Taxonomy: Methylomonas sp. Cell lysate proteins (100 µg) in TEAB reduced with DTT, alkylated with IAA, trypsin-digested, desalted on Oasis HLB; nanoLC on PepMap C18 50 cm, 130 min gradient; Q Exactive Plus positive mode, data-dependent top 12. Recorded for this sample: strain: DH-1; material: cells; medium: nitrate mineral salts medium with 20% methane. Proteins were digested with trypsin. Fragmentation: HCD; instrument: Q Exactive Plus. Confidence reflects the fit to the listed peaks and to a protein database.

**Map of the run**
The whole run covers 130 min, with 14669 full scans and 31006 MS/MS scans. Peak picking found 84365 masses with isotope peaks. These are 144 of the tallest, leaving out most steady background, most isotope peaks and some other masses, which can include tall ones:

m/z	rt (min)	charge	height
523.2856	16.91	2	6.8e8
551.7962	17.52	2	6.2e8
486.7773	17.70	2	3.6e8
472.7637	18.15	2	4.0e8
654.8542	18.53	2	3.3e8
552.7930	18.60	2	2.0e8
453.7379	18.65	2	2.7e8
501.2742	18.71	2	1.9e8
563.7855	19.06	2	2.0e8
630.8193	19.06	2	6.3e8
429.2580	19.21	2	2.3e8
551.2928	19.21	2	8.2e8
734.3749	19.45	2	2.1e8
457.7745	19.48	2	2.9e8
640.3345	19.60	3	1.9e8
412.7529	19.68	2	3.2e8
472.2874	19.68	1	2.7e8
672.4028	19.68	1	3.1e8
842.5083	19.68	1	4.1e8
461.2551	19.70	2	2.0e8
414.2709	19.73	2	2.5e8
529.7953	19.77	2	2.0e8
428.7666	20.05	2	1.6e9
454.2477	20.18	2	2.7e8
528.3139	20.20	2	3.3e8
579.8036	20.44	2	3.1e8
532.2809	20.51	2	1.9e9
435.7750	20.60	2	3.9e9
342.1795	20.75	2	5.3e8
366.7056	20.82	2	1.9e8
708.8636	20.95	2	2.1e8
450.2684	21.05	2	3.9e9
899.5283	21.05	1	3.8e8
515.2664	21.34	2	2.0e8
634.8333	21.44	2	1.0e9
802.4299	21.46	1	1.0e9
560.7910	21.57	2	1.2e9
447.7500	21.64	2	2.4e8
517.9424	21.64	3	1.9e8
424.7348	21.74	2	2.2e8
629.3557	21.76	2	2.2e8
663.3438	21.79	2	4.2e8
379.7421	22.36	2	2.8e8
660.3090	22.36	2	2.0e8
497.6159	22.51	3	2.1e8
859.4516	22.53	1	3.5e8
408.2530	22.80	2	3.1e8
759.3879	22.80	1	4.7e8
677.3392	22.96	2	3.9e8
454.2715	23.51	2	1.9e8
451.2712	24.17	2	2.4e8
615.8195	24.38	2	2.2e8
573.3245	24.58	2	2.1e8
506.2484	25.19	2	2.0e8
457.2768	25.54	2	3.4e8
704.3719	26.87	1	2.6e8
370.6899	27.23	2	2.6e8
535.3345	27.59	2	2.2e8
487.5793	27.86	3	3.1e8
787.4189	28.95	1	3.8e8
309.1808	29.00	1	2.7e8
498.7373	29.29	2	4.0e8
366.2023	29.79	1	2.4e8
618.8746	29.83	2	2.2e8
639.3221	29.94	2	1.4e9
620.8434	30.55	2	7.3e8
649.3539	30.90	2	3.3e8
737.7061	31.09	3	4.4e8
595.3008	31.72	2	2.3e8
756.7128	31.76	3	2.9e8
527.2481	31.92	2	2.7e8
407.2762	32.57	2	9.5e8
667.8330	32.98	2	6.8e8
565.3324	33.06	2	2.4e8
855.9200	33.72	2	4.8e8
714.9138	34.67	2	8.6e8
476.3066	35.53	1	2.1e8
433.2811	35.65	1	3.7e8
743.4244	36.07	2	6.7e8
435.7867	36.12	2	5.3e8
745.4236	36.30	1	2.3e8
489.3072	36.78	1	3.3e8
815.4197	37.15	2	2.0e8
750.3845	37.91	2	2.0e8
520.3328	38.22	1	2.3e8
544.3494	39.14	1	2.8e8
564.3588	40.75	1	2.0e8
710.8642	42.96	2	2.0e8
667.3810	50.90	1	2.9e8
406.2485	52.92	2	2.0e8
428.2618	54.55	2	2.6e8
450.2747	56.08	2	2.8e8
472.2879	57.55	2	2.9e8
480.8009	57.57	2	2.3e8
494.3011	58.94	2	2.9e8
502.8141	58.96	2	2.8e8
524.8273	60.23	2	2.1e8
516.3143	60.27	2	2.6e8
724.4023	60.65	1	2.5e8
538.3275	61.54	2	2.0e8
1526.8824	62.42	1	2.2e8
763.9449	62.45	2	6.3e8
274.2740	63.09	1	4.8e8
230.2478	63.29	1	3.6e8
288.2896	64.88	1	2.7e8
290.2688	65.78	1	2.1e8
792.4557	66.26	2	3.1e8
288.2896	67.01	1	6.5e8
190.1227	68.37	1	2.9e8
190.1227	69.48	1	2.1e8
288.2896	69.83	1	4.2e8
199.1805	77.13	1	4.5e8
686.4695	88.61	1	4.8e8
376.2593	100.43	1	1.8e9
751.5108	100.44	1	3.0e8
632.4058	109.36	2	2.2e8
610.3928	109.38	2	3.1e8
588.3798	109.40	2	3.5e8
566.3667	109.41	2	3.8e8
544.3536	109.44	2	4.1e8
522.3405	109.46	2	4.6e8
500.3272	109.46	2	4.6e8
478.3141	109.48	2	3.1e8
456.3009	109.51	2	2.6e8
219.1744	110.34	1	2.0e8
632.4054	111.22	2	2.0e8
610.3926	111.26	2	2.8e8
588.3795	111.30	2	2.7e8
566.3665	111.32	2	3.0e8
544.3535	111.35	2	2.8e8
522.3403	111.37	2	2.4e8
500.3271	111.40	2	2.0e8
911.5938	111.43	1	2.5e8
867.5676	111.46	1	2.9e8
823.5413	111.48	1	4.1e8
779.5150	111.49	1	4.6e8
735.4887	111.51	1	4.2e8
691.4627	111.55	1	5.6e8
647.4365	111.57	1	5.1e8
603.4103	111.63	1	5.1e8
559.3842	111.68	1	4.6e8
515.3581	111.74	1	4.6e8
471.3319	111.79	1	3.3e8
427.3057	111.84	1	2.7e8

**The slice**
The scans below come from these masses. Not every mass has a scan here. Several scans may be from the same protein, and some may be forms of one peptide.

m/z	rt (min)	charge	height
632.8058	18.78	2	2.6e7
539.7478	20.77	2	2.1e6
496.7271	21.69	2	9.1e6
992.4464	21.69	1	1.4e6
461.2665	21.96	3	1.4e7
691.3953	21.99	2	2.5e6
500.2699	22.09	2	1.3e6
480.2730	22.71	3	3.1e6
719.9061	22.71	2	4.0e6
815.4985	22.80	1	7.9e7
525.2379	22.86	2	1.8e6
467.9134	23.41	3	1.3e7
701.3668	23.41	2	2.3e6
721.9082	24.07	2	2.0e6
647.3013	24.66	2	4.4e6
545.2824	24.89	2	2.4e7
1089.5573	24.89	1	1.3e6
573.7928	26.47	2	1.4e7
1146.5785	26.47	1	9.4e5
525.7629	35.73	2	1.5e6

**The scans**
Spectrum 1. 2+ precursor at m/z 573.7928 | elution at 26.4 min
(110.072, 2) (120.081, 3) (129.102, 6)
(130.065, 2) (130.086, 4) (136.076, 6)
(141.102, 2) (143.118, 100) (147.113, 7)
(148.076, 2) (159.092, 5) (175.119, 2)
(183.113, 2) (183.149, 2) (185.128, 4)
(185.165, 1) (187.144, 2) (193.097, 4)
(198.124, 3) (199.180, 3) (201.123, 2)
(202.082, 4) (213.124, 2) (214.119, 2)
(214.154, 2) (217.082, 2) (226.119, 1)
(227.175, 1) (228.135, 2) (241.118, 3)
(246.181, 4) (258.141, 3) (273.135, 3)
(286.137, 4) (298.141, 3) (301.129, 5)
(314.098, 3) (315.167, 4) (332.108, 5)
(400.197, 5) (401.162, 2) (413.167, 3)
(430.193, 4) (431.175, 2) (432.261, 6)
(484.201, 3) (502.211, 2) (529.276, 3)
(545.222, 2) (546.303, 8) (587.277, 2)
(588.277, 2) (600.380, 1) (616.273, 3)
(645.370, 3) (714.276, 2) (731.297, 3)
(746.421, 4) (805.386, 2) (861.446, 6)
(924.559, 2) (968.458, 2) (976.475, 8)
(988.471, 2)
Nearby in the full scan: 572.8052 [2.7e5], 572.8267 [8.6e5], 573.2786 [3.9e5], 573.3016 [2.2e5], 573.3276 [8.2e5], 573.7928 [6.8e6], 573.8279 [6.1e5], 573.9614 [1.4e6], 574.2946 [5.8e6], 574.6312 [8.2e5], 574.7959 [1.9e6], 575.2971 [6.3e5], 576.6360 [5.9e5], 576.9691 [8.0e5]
Assignments: 129.10 y1-18 | 130.09 y1-17 | 143.12 a1 | 147.11 y1 | 159.09 W immonium | 183.11 internal TV-18 | 201.12 internal TV | 214.12 internal VN | 217.08 internal DT | 246.18 y2 | 258.14 a2 | 273.14 internal NW-28 | 286.14 b2 | 301.13 internal NW | 314.10 internal DDT-18 | 315.17 internal TVN | 332.11 internal DDT | 400.20 internal VNW | 401.16 b3 | 430.19 internal DTVN | 431.18 internal DDTV | 432.26 y3 | 484.20 b4-18 | 502.21 b4 | 529.28 y4-17 | 546.30 y4 | 645.37 y5 | 746.42 y6 | 861.45 y7 | 976.48 y8
Rank 1: [Carbamidomethyl]-IDDTVNWVK, probability 90%

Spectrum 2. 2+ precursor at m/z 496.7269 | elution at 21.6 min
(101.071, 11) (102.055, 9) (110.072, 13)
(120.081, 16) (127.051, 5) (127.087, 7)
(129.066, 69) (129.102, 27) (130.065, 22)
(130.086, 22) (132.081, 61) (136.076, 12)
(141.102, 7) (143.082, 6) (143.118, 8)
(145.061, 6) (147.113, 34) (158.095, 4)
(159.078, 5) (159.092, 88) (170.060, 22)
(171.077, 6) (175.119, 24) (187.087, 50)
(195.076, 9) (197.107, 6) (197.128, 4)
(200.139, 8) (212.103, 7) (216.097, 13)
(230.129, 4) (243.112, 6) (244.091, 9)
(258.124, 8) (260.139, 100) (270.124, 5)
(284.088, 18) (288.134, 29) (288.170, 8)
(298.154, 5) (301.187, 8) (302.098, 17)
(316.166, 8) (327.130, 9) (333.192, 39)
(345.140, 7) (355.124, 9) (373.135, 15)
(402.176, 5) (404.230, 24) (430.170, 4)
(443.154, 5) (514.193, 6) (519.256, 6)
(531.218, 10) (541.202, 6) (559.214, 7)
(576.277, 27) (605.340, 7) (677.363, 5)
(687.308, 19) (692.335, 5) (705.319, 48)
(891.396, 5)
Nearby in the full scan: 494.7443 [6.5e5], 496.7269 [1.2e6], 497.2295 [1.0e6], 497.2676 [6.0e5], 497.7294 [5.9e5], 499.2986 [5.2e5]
Assignments: 102.06 E immonium | 129.10 y1-18 | 130.09 y1-17 | 147.11 y1 | 159.09 W immonium | 230.13 internal AW-28 | 244.09 internal GDA | 258.12 internal AW | 260.14 a2 | 270.12 b2-18 | 284.09 internal EGD-18 | 288.13 b2 | 302.10 internal EGD | 316.17 y2-17 | 333.19 y2 | 373.14 internal EGDA | 404.23 y3 | 430.17 internal GDAW | 519.26 y4 | 576.28 y5 | 687.31 y6-18 | 705.32 y6 | 891.40 y7
Rank 1: TWEGDAWK, probability 99%

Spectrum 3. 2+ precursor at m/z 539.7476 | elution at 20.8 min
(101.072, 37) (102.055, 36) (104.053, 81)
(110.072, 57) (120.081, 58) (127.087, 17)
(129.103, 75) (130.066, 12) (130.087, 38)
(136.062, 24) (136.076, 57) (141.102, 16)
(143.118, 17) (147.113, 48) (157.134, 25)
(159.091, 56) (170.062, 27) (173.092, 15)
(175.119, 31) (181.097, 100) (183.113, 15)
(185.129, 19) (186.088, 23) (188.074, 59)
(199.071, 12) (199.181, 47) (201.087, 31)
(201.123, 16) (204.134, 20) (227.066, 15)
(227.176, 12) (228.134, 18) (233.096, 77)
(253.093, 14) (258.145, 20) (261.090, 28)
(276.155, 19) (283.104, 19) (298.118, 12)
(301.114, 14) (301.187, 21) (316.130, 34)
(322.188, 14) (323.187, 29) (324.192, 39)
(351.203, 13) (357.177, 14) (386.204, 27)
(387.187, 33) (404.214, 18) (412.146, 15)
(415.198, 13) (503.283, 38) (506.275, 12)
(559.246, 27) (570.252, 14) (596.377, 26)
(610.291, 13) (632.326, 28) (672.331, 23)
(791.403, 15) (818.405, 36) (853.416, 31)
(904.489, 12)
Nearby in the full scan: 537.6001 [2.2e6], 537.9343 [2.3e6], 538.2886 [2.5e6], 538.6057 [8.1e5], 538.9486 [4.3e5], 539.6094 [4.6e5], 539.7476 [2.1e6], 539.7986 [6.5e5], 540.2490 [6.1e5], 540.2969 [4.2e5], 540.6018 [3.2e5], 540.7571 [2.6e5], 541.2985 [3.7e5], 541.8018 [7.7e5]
Assignments: 101.07 Q immonium | 102.06 E immonium | 104.05 M immonium | 129.10 y1-18 | 130.09 y1-17 | 147.11 y1 | 159.09 W immonium | 233.10 a2 | 258.15 y2-18 | 261.09 b2 | 276.16 y2 | 357.18 internal EVQ | 386.20 y3-18 | 387.19 y3-17 | 404.21 y3 | 415.20 internal WEV | 503.28 y4 | 632.33 y5 | 818.41 y6
Rank 1: MEWEVQEK, probability 99%

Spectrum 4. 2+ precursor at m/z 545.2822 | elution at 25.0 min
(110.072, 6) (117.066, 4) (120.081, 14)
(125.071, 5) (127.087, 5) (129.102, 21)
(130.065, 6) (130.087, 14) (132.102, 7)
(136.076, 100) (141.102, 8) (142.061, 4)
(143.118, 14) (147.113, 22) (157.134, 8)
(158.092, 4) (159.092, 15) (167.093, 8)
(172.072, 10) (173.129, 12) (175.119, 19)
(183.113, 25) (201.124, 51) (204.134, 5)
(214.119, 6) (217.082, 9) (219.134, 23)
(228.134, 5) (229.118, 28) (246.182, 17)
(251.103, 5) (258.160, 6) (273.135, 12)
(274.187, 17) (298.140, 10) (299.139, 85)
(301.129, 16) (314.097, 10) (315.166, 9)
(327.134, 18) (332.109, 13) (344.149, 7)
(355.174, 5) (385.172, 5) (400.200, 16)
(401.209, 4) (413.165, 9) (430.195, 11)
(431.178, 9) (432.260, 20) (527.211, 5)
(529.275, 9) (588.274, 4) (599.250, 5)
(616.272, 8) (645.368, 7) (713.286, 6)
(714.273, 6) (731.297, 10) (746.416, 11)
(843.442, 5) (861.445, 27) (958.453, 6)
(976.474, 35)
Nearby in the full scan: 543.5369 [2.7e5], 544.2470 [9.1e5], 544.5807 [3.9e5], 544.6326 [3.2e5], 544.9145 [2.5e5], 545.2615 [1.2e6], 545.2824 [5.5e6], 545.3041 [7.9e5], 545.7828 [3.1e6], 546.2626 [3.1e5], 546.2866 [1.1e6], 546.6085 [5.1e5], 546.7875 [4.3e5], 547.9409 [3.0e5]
Compared with scan 1, the neutral mass is about 57.02 Da lighter. Recurring here: that scan's y1, y2, y3, y5, y6, y7 and y8. Shifted by that mass: that scan's b2 to 229.12, b3 to 344.15.
Assignments: 129.10 y1-18 | 130.09 y1-17 | 147.11 y1 | 159.09 W immonium | 201.12 a2 | 229.12 b2 | 246.18 y2 | 314.10 internal DDT-18 | 315.17 internal TVN | 332.11 internal DDT | 344.15 b3 | 400.20 internal VNW | 430.20 internal DTVN | 431.18 internal DDTV | 432.26 y3 | 529.28 y4-17 | 645.37 y5 | 746.42 y6 | 843.44 y7-18 | 861.45 y7 | 958.45 y8-18 | 976.47 y8
Rank 1: IDDTVNWVK, probability 99%

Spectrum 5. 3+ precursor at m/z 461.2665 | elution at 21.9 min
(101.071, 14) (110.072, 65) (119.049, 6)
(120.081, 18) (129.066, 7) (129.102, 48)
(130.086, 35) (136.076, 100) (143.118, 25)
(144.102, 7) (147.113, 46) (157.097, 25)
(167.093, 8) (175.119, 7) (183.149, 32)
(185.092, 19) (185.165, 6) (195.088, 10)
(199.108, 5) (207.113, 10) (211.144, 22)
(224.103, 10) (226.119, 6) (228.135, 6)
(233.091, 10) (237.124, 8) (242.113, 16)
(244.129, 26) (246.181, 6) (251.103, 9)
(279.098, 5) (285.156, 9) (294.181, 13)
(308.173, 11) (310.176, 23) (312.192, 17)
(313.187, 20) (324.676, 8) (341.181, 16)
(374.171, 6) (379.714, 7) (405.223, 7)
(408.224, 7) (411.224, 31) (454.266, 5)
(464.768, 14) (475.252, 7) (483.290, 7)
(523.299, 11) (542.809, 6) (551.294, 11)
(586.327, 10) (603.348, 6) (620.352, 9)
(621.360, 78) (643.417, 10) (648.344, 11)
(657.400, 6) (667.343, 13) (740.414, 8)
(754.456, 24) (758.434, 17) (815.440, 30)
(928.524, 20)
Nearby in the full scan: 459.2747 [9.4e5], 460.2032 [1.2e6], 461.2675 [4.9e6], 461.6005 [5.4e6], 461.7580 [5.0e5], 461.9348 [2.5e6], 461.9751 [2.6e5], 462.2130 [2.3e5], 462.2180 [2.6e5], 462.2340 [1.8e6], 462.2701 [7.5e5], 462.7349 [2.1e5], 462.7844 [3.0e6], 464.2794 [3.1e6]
Assignments: 110.07 H immonium | 129.10 y1-18 | 130.09 y1-17 | 136.08 Y immonium | 147.11 y1 | 157.10 internal GV | 167.09 internal GH-28 | 183.15 a2 | 185.09 internal PS | 195.09 internal GH | 211.14 b2 | 224.10 internal PSG-18 | 226.12 internal SGV-18 | 242.11 internal PSG | 244.13 internal SGV | 294.18 internal PIT-18 | 308.17 internal IGH | 310.18 y2 | 312.19 internal PIT | 341.18 internal PSGV | 379.71 y6^2 | 405.22 internal IGHP | 408.22 y7^2 | 411.22 y3 | 454.27 b5 | 464.77 y8^2 | 475.25 internal PITY | 542.81 y10^2 | 586.33 y11^2 | 603.35 y5-18 | 621.36 y5 | 740.41 y6-18 | 815.44 y7 | 928.52 y8
Rank 1: LPSGVIGHPITYK, probability 99%

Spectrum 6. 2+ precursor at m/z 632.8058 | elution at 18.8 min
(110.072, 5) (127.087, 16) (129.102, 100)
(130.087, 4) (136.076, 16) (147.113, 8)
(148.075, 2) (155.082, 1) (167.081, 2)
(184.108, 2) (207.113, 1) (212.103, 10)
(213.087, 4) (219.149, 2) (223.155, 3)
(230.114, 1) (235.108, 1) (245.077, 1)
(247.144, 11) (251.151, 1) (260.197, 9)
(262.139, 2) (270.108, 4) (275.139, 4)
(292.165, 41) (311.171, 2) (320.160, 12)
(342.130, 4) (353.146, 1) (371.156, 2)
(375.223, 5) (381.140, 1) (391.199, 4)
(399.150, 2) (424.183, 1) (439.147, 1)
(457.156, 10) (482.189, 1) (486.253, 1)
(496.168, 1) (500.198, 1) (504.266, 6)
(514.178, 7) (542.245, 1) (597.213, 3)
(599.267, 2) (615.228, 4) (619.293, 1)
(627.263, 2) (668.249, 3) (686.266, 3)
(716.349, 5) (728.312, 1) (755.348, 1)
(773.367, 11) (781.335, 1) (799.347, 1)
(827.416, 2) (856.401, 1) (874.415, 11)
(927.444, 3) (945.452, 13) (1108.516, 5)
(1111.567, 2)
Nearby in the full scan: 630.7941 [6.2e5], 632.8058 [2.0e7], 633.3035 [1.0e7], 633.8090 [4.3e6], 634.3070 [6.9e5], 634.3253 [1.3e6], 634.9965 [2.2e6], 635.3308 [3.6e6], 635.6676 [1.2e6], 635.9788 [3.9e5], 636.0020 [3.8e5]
Assignments: 127.09 internal GP-28 | 129.10 a1 | 130.09 y1-17 | 136.08 Y immonium | 147.11 y1 | 155.08 internal GP | 207.11 internal YA-28 | 212.10 internal ATG-18 | 213.09 internal PD | 230.11 internal ATG | 235.11 internal YA | 245.08 internal DE | 260.20 y2 | 270.11 internal GPD | 292.17 a2 | 320.16 b2 | 342.13 internal PDE | 371.16 internal TGPD | 375.22 y3 | 391.20 b3 | 399.15 internal GPDE | 457.16 internal PDED | 486.25 y4-18 | 504.27 y4 | 619.29 y5 | 716.35 y6 | 773.37 y7 | 856.40 y8-18 | 874.42 y8 | 927.44 y9-18 | 945.45 y9 | 1108.52 y10
Rank 1: [Carbamidomethyl]-VYATGPDEDIK, probability 45% / [Carbamidomethyl]-VYATGPDEDLK, probability 45%

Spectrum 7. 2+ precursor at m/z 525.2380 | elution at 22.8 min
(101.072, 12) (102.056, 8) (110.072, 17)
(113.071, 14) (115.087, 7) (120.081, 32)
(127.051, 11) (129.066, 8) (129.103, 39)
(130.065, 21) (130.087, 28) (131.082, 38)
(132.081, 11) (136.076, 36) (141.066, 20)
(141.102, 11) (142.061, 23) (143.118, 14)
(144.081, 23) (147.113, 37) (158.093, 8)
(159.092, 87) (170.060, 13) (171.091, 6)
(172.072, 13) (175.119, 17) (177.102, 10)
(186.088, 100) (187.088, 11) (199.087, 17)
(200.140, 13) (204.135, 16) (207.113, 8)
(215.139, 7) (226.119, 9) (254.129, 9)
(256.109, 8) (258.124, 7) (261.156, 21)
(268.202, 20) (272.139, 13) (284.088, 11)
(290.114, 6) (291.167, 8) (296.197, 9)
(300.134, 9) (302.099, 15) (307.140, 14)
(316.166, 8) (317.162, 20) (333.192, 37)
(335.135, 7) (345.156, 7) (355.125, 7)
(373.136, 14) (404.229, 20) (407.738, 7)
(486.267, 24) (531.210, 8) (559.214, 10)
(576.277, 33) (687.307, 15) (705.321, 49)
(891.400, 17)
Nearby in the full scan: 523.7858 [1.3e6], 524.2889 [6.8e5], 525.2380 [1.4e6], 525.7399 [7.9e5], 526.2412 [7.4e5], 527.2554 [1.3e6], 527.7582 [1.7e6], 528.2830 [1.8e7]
Compared with scan 2, this peptide measures about 57.02 Da heavier. Recurring here: that scan's y1, y2, y3, y5, y6 and y7. Shifted by that mass: that scan's b2 to 345.16.
Assignments: 102.06 E immonium | 129.10 y1-18 | 130.09 y1-17 | 131.08 a1 | 147.11 y1 | 159.09 W immonium | 284.09 internal EGD-18 | 302.10 internal EGD | 316.17 y2-17 | 317.16 a2 | 333.19 y2 | 345.16 b2 | 373.14 internal EGDA | 404.23 y3 | 576.28 y5 | 687.31 y6-18 | 705.32 y6 | 891.40 y7
Rank 1: [Carbamidomethyl]-TWEGDAWK, probability 85%

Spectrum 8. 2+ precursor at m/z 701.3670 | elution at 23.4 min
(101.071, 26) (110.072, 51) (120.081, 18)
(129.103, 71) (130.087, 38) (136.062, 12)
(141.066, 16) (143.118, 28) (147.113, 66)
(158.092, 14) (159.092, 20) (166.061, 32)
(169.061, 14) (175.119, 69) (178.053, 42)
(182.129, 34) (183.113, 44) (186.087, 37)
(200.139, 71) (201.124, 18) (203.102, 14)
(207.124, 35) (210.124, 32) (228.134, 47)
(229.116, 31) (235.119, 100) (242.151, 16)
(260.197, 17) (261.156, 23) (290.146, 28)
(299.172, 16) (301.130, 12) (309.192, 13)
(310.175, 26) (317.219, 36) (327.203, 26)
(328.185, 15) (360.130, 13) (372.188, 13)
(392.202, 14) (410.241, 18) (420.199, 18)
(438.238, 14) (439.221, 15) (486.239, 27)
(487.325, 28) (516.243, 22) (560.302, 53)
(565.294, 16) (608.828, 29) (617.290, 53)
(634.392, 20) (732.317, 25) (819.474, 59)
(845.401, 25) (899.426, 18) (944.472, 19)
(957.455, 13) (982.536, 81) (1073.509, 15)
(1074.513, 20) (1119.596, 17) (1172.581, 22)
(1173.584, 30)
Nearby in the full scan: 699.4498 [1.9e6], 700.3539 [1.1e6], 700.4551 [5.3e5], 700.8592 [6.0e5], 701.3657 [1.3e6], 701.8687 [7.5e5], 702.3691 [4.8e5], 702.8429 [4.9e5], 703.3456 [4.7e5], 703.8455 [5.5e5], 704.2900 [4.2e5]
Assignments: 101.07 Q immonium | 110.07 H immonium | 120.08 F immonium | 129.10 y1-18 | 130.09 y1-17 | 147.11 y1 | 158.09 a2 | 169.06 b2-17 | 186.09 b2 | 228.13 internal GLG | 260.20 y2 | 317.22 y3 | 392.20 a4 | 410.24 y8^2 | 420.20 b4 | 487.33 y5 | 560.30 y10^2 | 608.83 y11^2 | 634.39 y6 | 819.47 y8 | 982.54 y9 | 1119.60 y10
Rank 1: ANPHYGQFGLGLK, probability 99%

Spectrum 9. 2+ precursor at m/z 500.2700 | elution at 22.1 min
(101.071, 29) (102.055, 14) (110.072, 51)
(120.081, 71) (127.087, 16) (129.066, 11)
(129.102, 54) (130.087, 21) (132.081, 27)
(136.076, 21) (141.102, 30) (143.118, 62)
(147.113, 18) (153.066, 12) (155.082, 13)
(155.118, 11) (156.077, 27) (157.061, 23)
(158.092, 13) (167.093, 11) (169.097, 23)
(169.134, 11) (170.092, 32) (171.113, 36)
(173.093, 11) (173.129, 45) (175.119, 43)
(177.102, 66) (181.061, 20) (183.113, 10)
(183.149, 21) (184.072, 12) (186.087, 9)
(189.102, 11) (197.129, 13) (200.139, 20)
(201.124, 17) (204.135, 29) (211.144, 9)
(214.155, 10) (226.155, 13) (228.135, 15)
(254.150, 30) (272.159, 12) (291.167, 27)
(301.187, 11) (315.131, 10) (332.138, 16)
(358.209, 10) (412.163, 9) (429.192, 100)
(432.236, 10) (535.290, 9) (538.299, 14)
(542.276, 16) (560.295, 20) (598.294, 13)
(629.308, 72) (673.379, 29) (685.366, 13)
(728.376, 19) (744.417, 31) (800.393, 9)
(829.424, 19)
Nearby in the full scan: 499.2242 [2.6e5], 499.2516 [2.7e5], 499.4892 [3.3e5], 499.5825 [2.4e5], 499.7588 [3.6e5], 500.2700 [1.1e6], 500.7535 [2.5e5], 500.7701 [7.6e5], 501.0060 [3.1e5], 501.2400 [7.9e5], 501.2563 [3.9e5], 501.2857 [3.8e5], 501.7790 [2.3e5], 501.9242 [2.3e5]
Assignments: 101.07 Q immonium | 158.09 y1-17 | 175.12 y1 | 228.14 a3 | 432.24 y3 | 560.30 y4 | 673.38 y5 | 744.42 y6
Rank 1: TGPALQAWR, probability 90%

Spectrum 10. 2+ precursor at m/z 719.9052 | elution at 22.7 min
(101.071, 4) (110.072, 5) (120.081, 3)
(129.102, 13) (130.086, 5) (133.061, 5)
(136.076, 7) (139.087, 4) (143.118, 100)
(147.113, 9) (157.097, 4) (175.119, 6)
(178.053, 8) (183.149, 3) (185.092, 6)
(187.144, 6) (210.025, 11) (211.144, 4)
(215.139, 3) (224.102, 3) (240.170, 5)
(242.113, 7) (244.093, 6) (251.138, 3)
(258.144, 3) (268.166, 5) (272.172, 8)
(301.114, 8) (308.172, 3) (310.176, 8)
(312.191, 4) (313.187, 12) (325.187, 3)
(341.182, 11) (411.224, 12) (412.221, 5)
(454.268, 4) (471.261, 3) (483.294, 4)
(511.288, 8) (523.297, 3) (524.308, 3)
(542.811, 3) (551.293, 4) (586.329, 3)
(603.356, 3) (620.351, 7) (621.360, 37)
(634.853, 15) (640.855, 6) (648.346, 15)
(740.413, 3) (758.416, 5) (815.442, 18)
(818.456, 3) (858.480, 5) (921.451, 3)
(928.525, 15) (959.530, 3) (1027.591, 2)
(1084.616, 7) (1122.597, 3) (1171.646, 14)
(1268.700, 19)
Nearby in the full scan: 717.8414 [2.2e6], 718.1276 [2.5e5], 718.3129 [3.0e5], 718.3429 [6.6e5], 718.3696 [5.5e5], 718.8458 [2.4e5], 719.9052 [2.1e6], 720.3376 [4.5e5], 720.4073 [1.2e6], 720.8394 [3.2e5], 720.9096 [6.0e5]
Relative to scan 5, the neutral mass is about 57.02 Da heavier. Recurring here: that scan's y1, y2, y3, y5, y7, y8, y10^2 and y11^2. Moved by the same mass: that scan's b2 to 268.17, b5 to 511.29.
Assignments: 110.07 H immonium | 129.10 y1-18 | 130.09 y1-17 | 136.08 Y immonium | 143.12 a1 | 147.11 y1 | 157.10 internal GV | 183.15 internal PI-28 | 185.09 internal PS | 187.14 internal IT-28 | 211.14 internal PI | 215.14 internal IT | 224.10 internal PSG-18 | 240.17 a2 | 242.11 internal PSG | 268.17 b2 | 308.17 internal IGH | 310.18 y2 | 312.19 internal PIT | 341.18 internal PSGV | 411.22 y3 | 412.22 b4 | 454.27 internal PSGVI | 483.29 a5 | 511.29 b5 | 524.31 y4 | 542.81 y10^2 | 586.33 y11^2 | 603.36 y5-18 | 621.36 y5 | 634.85 y12^2 | 740.41 y6-18 | 758.42 y6 | 815.44 y7 | 818.46 b8 | 928.53 y8 | 1027.59 y9 | 1084.62 y10 | 1171.65 y11 | 1268.70 y12
Rank 1: [Carbamidomethyl]-LPSGVIGHPITYK, probability 90%

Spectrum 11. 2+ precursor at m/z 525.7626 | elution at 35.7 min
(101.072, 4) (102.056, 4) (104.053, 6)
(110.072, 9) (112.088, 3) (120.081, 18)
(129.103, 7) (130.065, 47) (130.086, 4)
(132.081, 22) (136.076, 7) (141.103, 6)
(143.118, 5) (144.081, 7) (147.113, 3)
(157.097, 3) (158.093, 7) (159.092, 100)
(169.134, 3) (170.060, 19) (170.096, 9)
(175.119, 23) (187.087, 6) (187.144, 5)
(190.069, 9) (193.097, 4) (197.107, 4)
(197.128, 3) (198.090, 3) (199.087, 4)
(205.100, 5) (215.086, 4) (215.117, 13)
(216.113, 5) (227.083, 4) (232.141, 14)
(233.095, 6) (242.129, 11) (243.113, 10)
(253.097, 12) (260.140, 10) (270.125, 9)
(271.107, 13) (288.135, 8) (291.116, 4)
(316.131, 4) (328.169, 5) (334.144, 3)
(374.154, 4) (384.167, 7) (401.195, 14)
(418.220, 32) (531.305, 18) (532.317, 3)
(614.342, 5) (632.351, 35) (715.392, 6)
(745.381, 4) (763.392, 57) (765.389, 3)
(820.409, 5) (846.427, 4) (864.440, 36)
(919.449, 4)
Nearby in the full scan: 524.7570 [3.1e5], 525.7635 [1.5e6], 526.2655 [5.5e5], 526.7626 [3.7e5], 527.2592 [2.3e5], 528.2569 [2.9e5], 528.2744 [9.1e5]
Assignments: 104.05 M immonium | 112.09 R-17 immonium | 158.09 y1-17 | 159.09 W immonium | 175.12 y1 | 205.10 internal TM-28 | 215.09 internal TM-18 | 215.12 y2-17 | 232.14 y2 | 233.10 internal TM | 260.14 a2 | 270.13 b2-18 | 288.14 b2 | 316.13 internal TMT-18 | 334.14 internal TMT | 401.20 y3-17 | 418.22 y3 | 531.31 y4 | 614.34 y5-18 | 632.35 y5 | 745.38 y6-18 | 763.39 y6 | 846.43 y7-18 | 864.44 y7
Rank 1: WTMTIWGR, probability 99%

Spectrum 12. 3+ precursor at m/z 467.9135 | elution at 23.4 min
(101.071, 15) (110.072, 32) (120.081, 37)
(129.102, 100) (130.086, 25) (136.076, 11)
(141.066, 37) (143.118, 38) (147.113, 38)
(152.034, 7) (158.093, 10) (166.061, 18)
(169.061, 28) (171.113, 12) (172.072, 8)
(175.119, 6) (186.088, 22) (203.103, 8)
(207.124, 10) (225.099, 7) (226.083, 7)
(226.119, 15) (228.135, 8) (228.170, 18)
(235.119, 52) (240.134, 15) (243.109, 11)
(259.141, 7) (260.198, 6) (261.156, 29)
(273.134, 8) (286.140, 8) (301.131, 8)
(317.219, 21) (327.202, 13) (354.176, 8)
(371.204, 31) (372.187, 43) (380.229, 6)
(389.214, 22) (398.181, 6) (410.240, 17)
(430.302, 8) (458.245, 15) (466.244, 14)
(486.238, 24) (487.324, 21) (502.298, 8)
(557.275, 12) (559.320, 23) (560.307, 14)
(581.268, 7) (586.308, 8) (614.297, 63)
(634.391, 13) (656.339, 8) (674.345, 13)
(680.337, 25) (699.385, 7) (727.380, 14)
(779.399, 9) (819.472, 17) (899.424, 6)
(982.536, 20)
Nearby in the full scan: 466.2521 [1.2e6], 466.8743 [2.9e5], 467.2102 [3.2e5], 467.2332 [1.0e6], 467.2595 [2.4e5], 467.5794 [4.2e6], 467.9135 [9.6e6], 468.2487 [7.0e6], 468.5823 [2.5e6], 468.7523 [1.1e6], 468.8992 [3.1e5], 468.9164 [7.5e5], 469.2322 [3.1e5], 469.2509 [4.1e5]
The same neutral mass as scan 8, at another charge and at about the same time. The peaks in common include that scan's y1, y2, y3, y5, y6, y8, y8^2 and y9.
Assignments: 101.07 Q immonium | 110.07 H immonium | 120.08 F immonium | 129.10 y1-18 | 130.09 y1-17 | 136.08 Y immonium | 147.11 y1 | 158.09 a2 | 169.06 b2-17 | 186.09 b2 | 228.14 internal GLG | 260.20 y2 | 317.22 y3 | 398.18 internal PHY | 410.24 y8^2 | 430.30 y4 | 487.32 y5 | 634.39 y6 | 819.47 y8 | 982.54 y9
Rank 1: ANPHYGQFGLGLK, probability 99%

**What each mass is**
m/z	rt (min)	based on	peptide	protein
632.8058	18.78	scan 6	[Carbamidomethyl]-VYATGPDEDIK (I or L uncertain)	Methanol dehydrogenase (A0A291ILX5)
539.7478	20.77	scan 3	MEWEVQEK	Methanol dehydrogenase (A0A291ILX5)
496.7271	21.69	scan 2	TWEGDAWK	Methanol dehydrogenase (A0A291ILX5)
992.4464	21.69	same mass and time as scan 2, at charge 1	TWEGDAWK	Methanol dehydrogenase (A0A291ILX5)
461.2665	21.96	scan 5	LPSGVIGHPITYK	Methanol dehydrogenase (A0A291ILX5)
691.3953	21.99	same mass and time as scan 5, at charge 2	LPSGVIGHPITYK	Methanol dehydrogenase (A0A291ILX5)
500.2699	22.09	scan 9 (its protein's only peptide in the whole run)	TGPALQAWR	cobD (rests on one peptide)
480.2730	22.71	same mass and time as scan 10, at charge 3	[Carbamidomethyl]-LPSGVIGHPITYK	Methanol dehydrogenase (A0A291ILX5)
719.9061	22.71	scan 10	[Carbamidomethyl]-LPSGVIGHPITYK	Methanol dehydrogenase (A0A291ILX5)
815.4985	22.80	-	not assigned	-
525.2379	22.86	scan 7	[Carbamidomethyl]-TWEGDAWK	Methanol dehydrogenase (A0A291ILX5)
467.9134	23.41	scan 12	ANPHYGQFGLGLK	Methanol dehydrogenase (A0A291ILX5)
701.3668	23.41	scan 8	ANPHYGQFGLGLK	Methanol dehydrogenase (A0A291ILX5)
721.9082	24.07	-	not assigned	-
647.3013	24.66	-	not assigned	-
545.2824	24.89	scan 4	IDDTVNWVK	Methanol dehydrogenase (A0A291ILX5)
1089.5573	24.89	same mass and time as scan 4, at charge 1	IDDTVNWVK	Methanol dehydrogenase (A0A291ILX5)
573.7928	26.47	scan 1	[Carbamidomethyl]-IDDTVNWVK	Methanol dehydrogenase (A0A291ILX5)
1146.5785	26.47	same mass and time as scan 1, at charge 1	[Carbamidomethyl]-IDDTVNWVK	Methanol dehydrogenase (A0A291ILX5)
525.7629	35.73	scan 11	WTMTIWGR	Methanol dehydrogenase (A0A291ILX5)

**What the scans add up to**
- Scans 1, 2, 3, 4, 5, 6, 7, 8, 10, 11 and 12: 7 peptides of Methanol dehydrogenase (A1356_03225, A0A291ILX5, Methylomonas koyamae). These scans cover residues 227-237, 245-265, 305-312, 379-387, 487-494 and 534-546 of its 602 residues.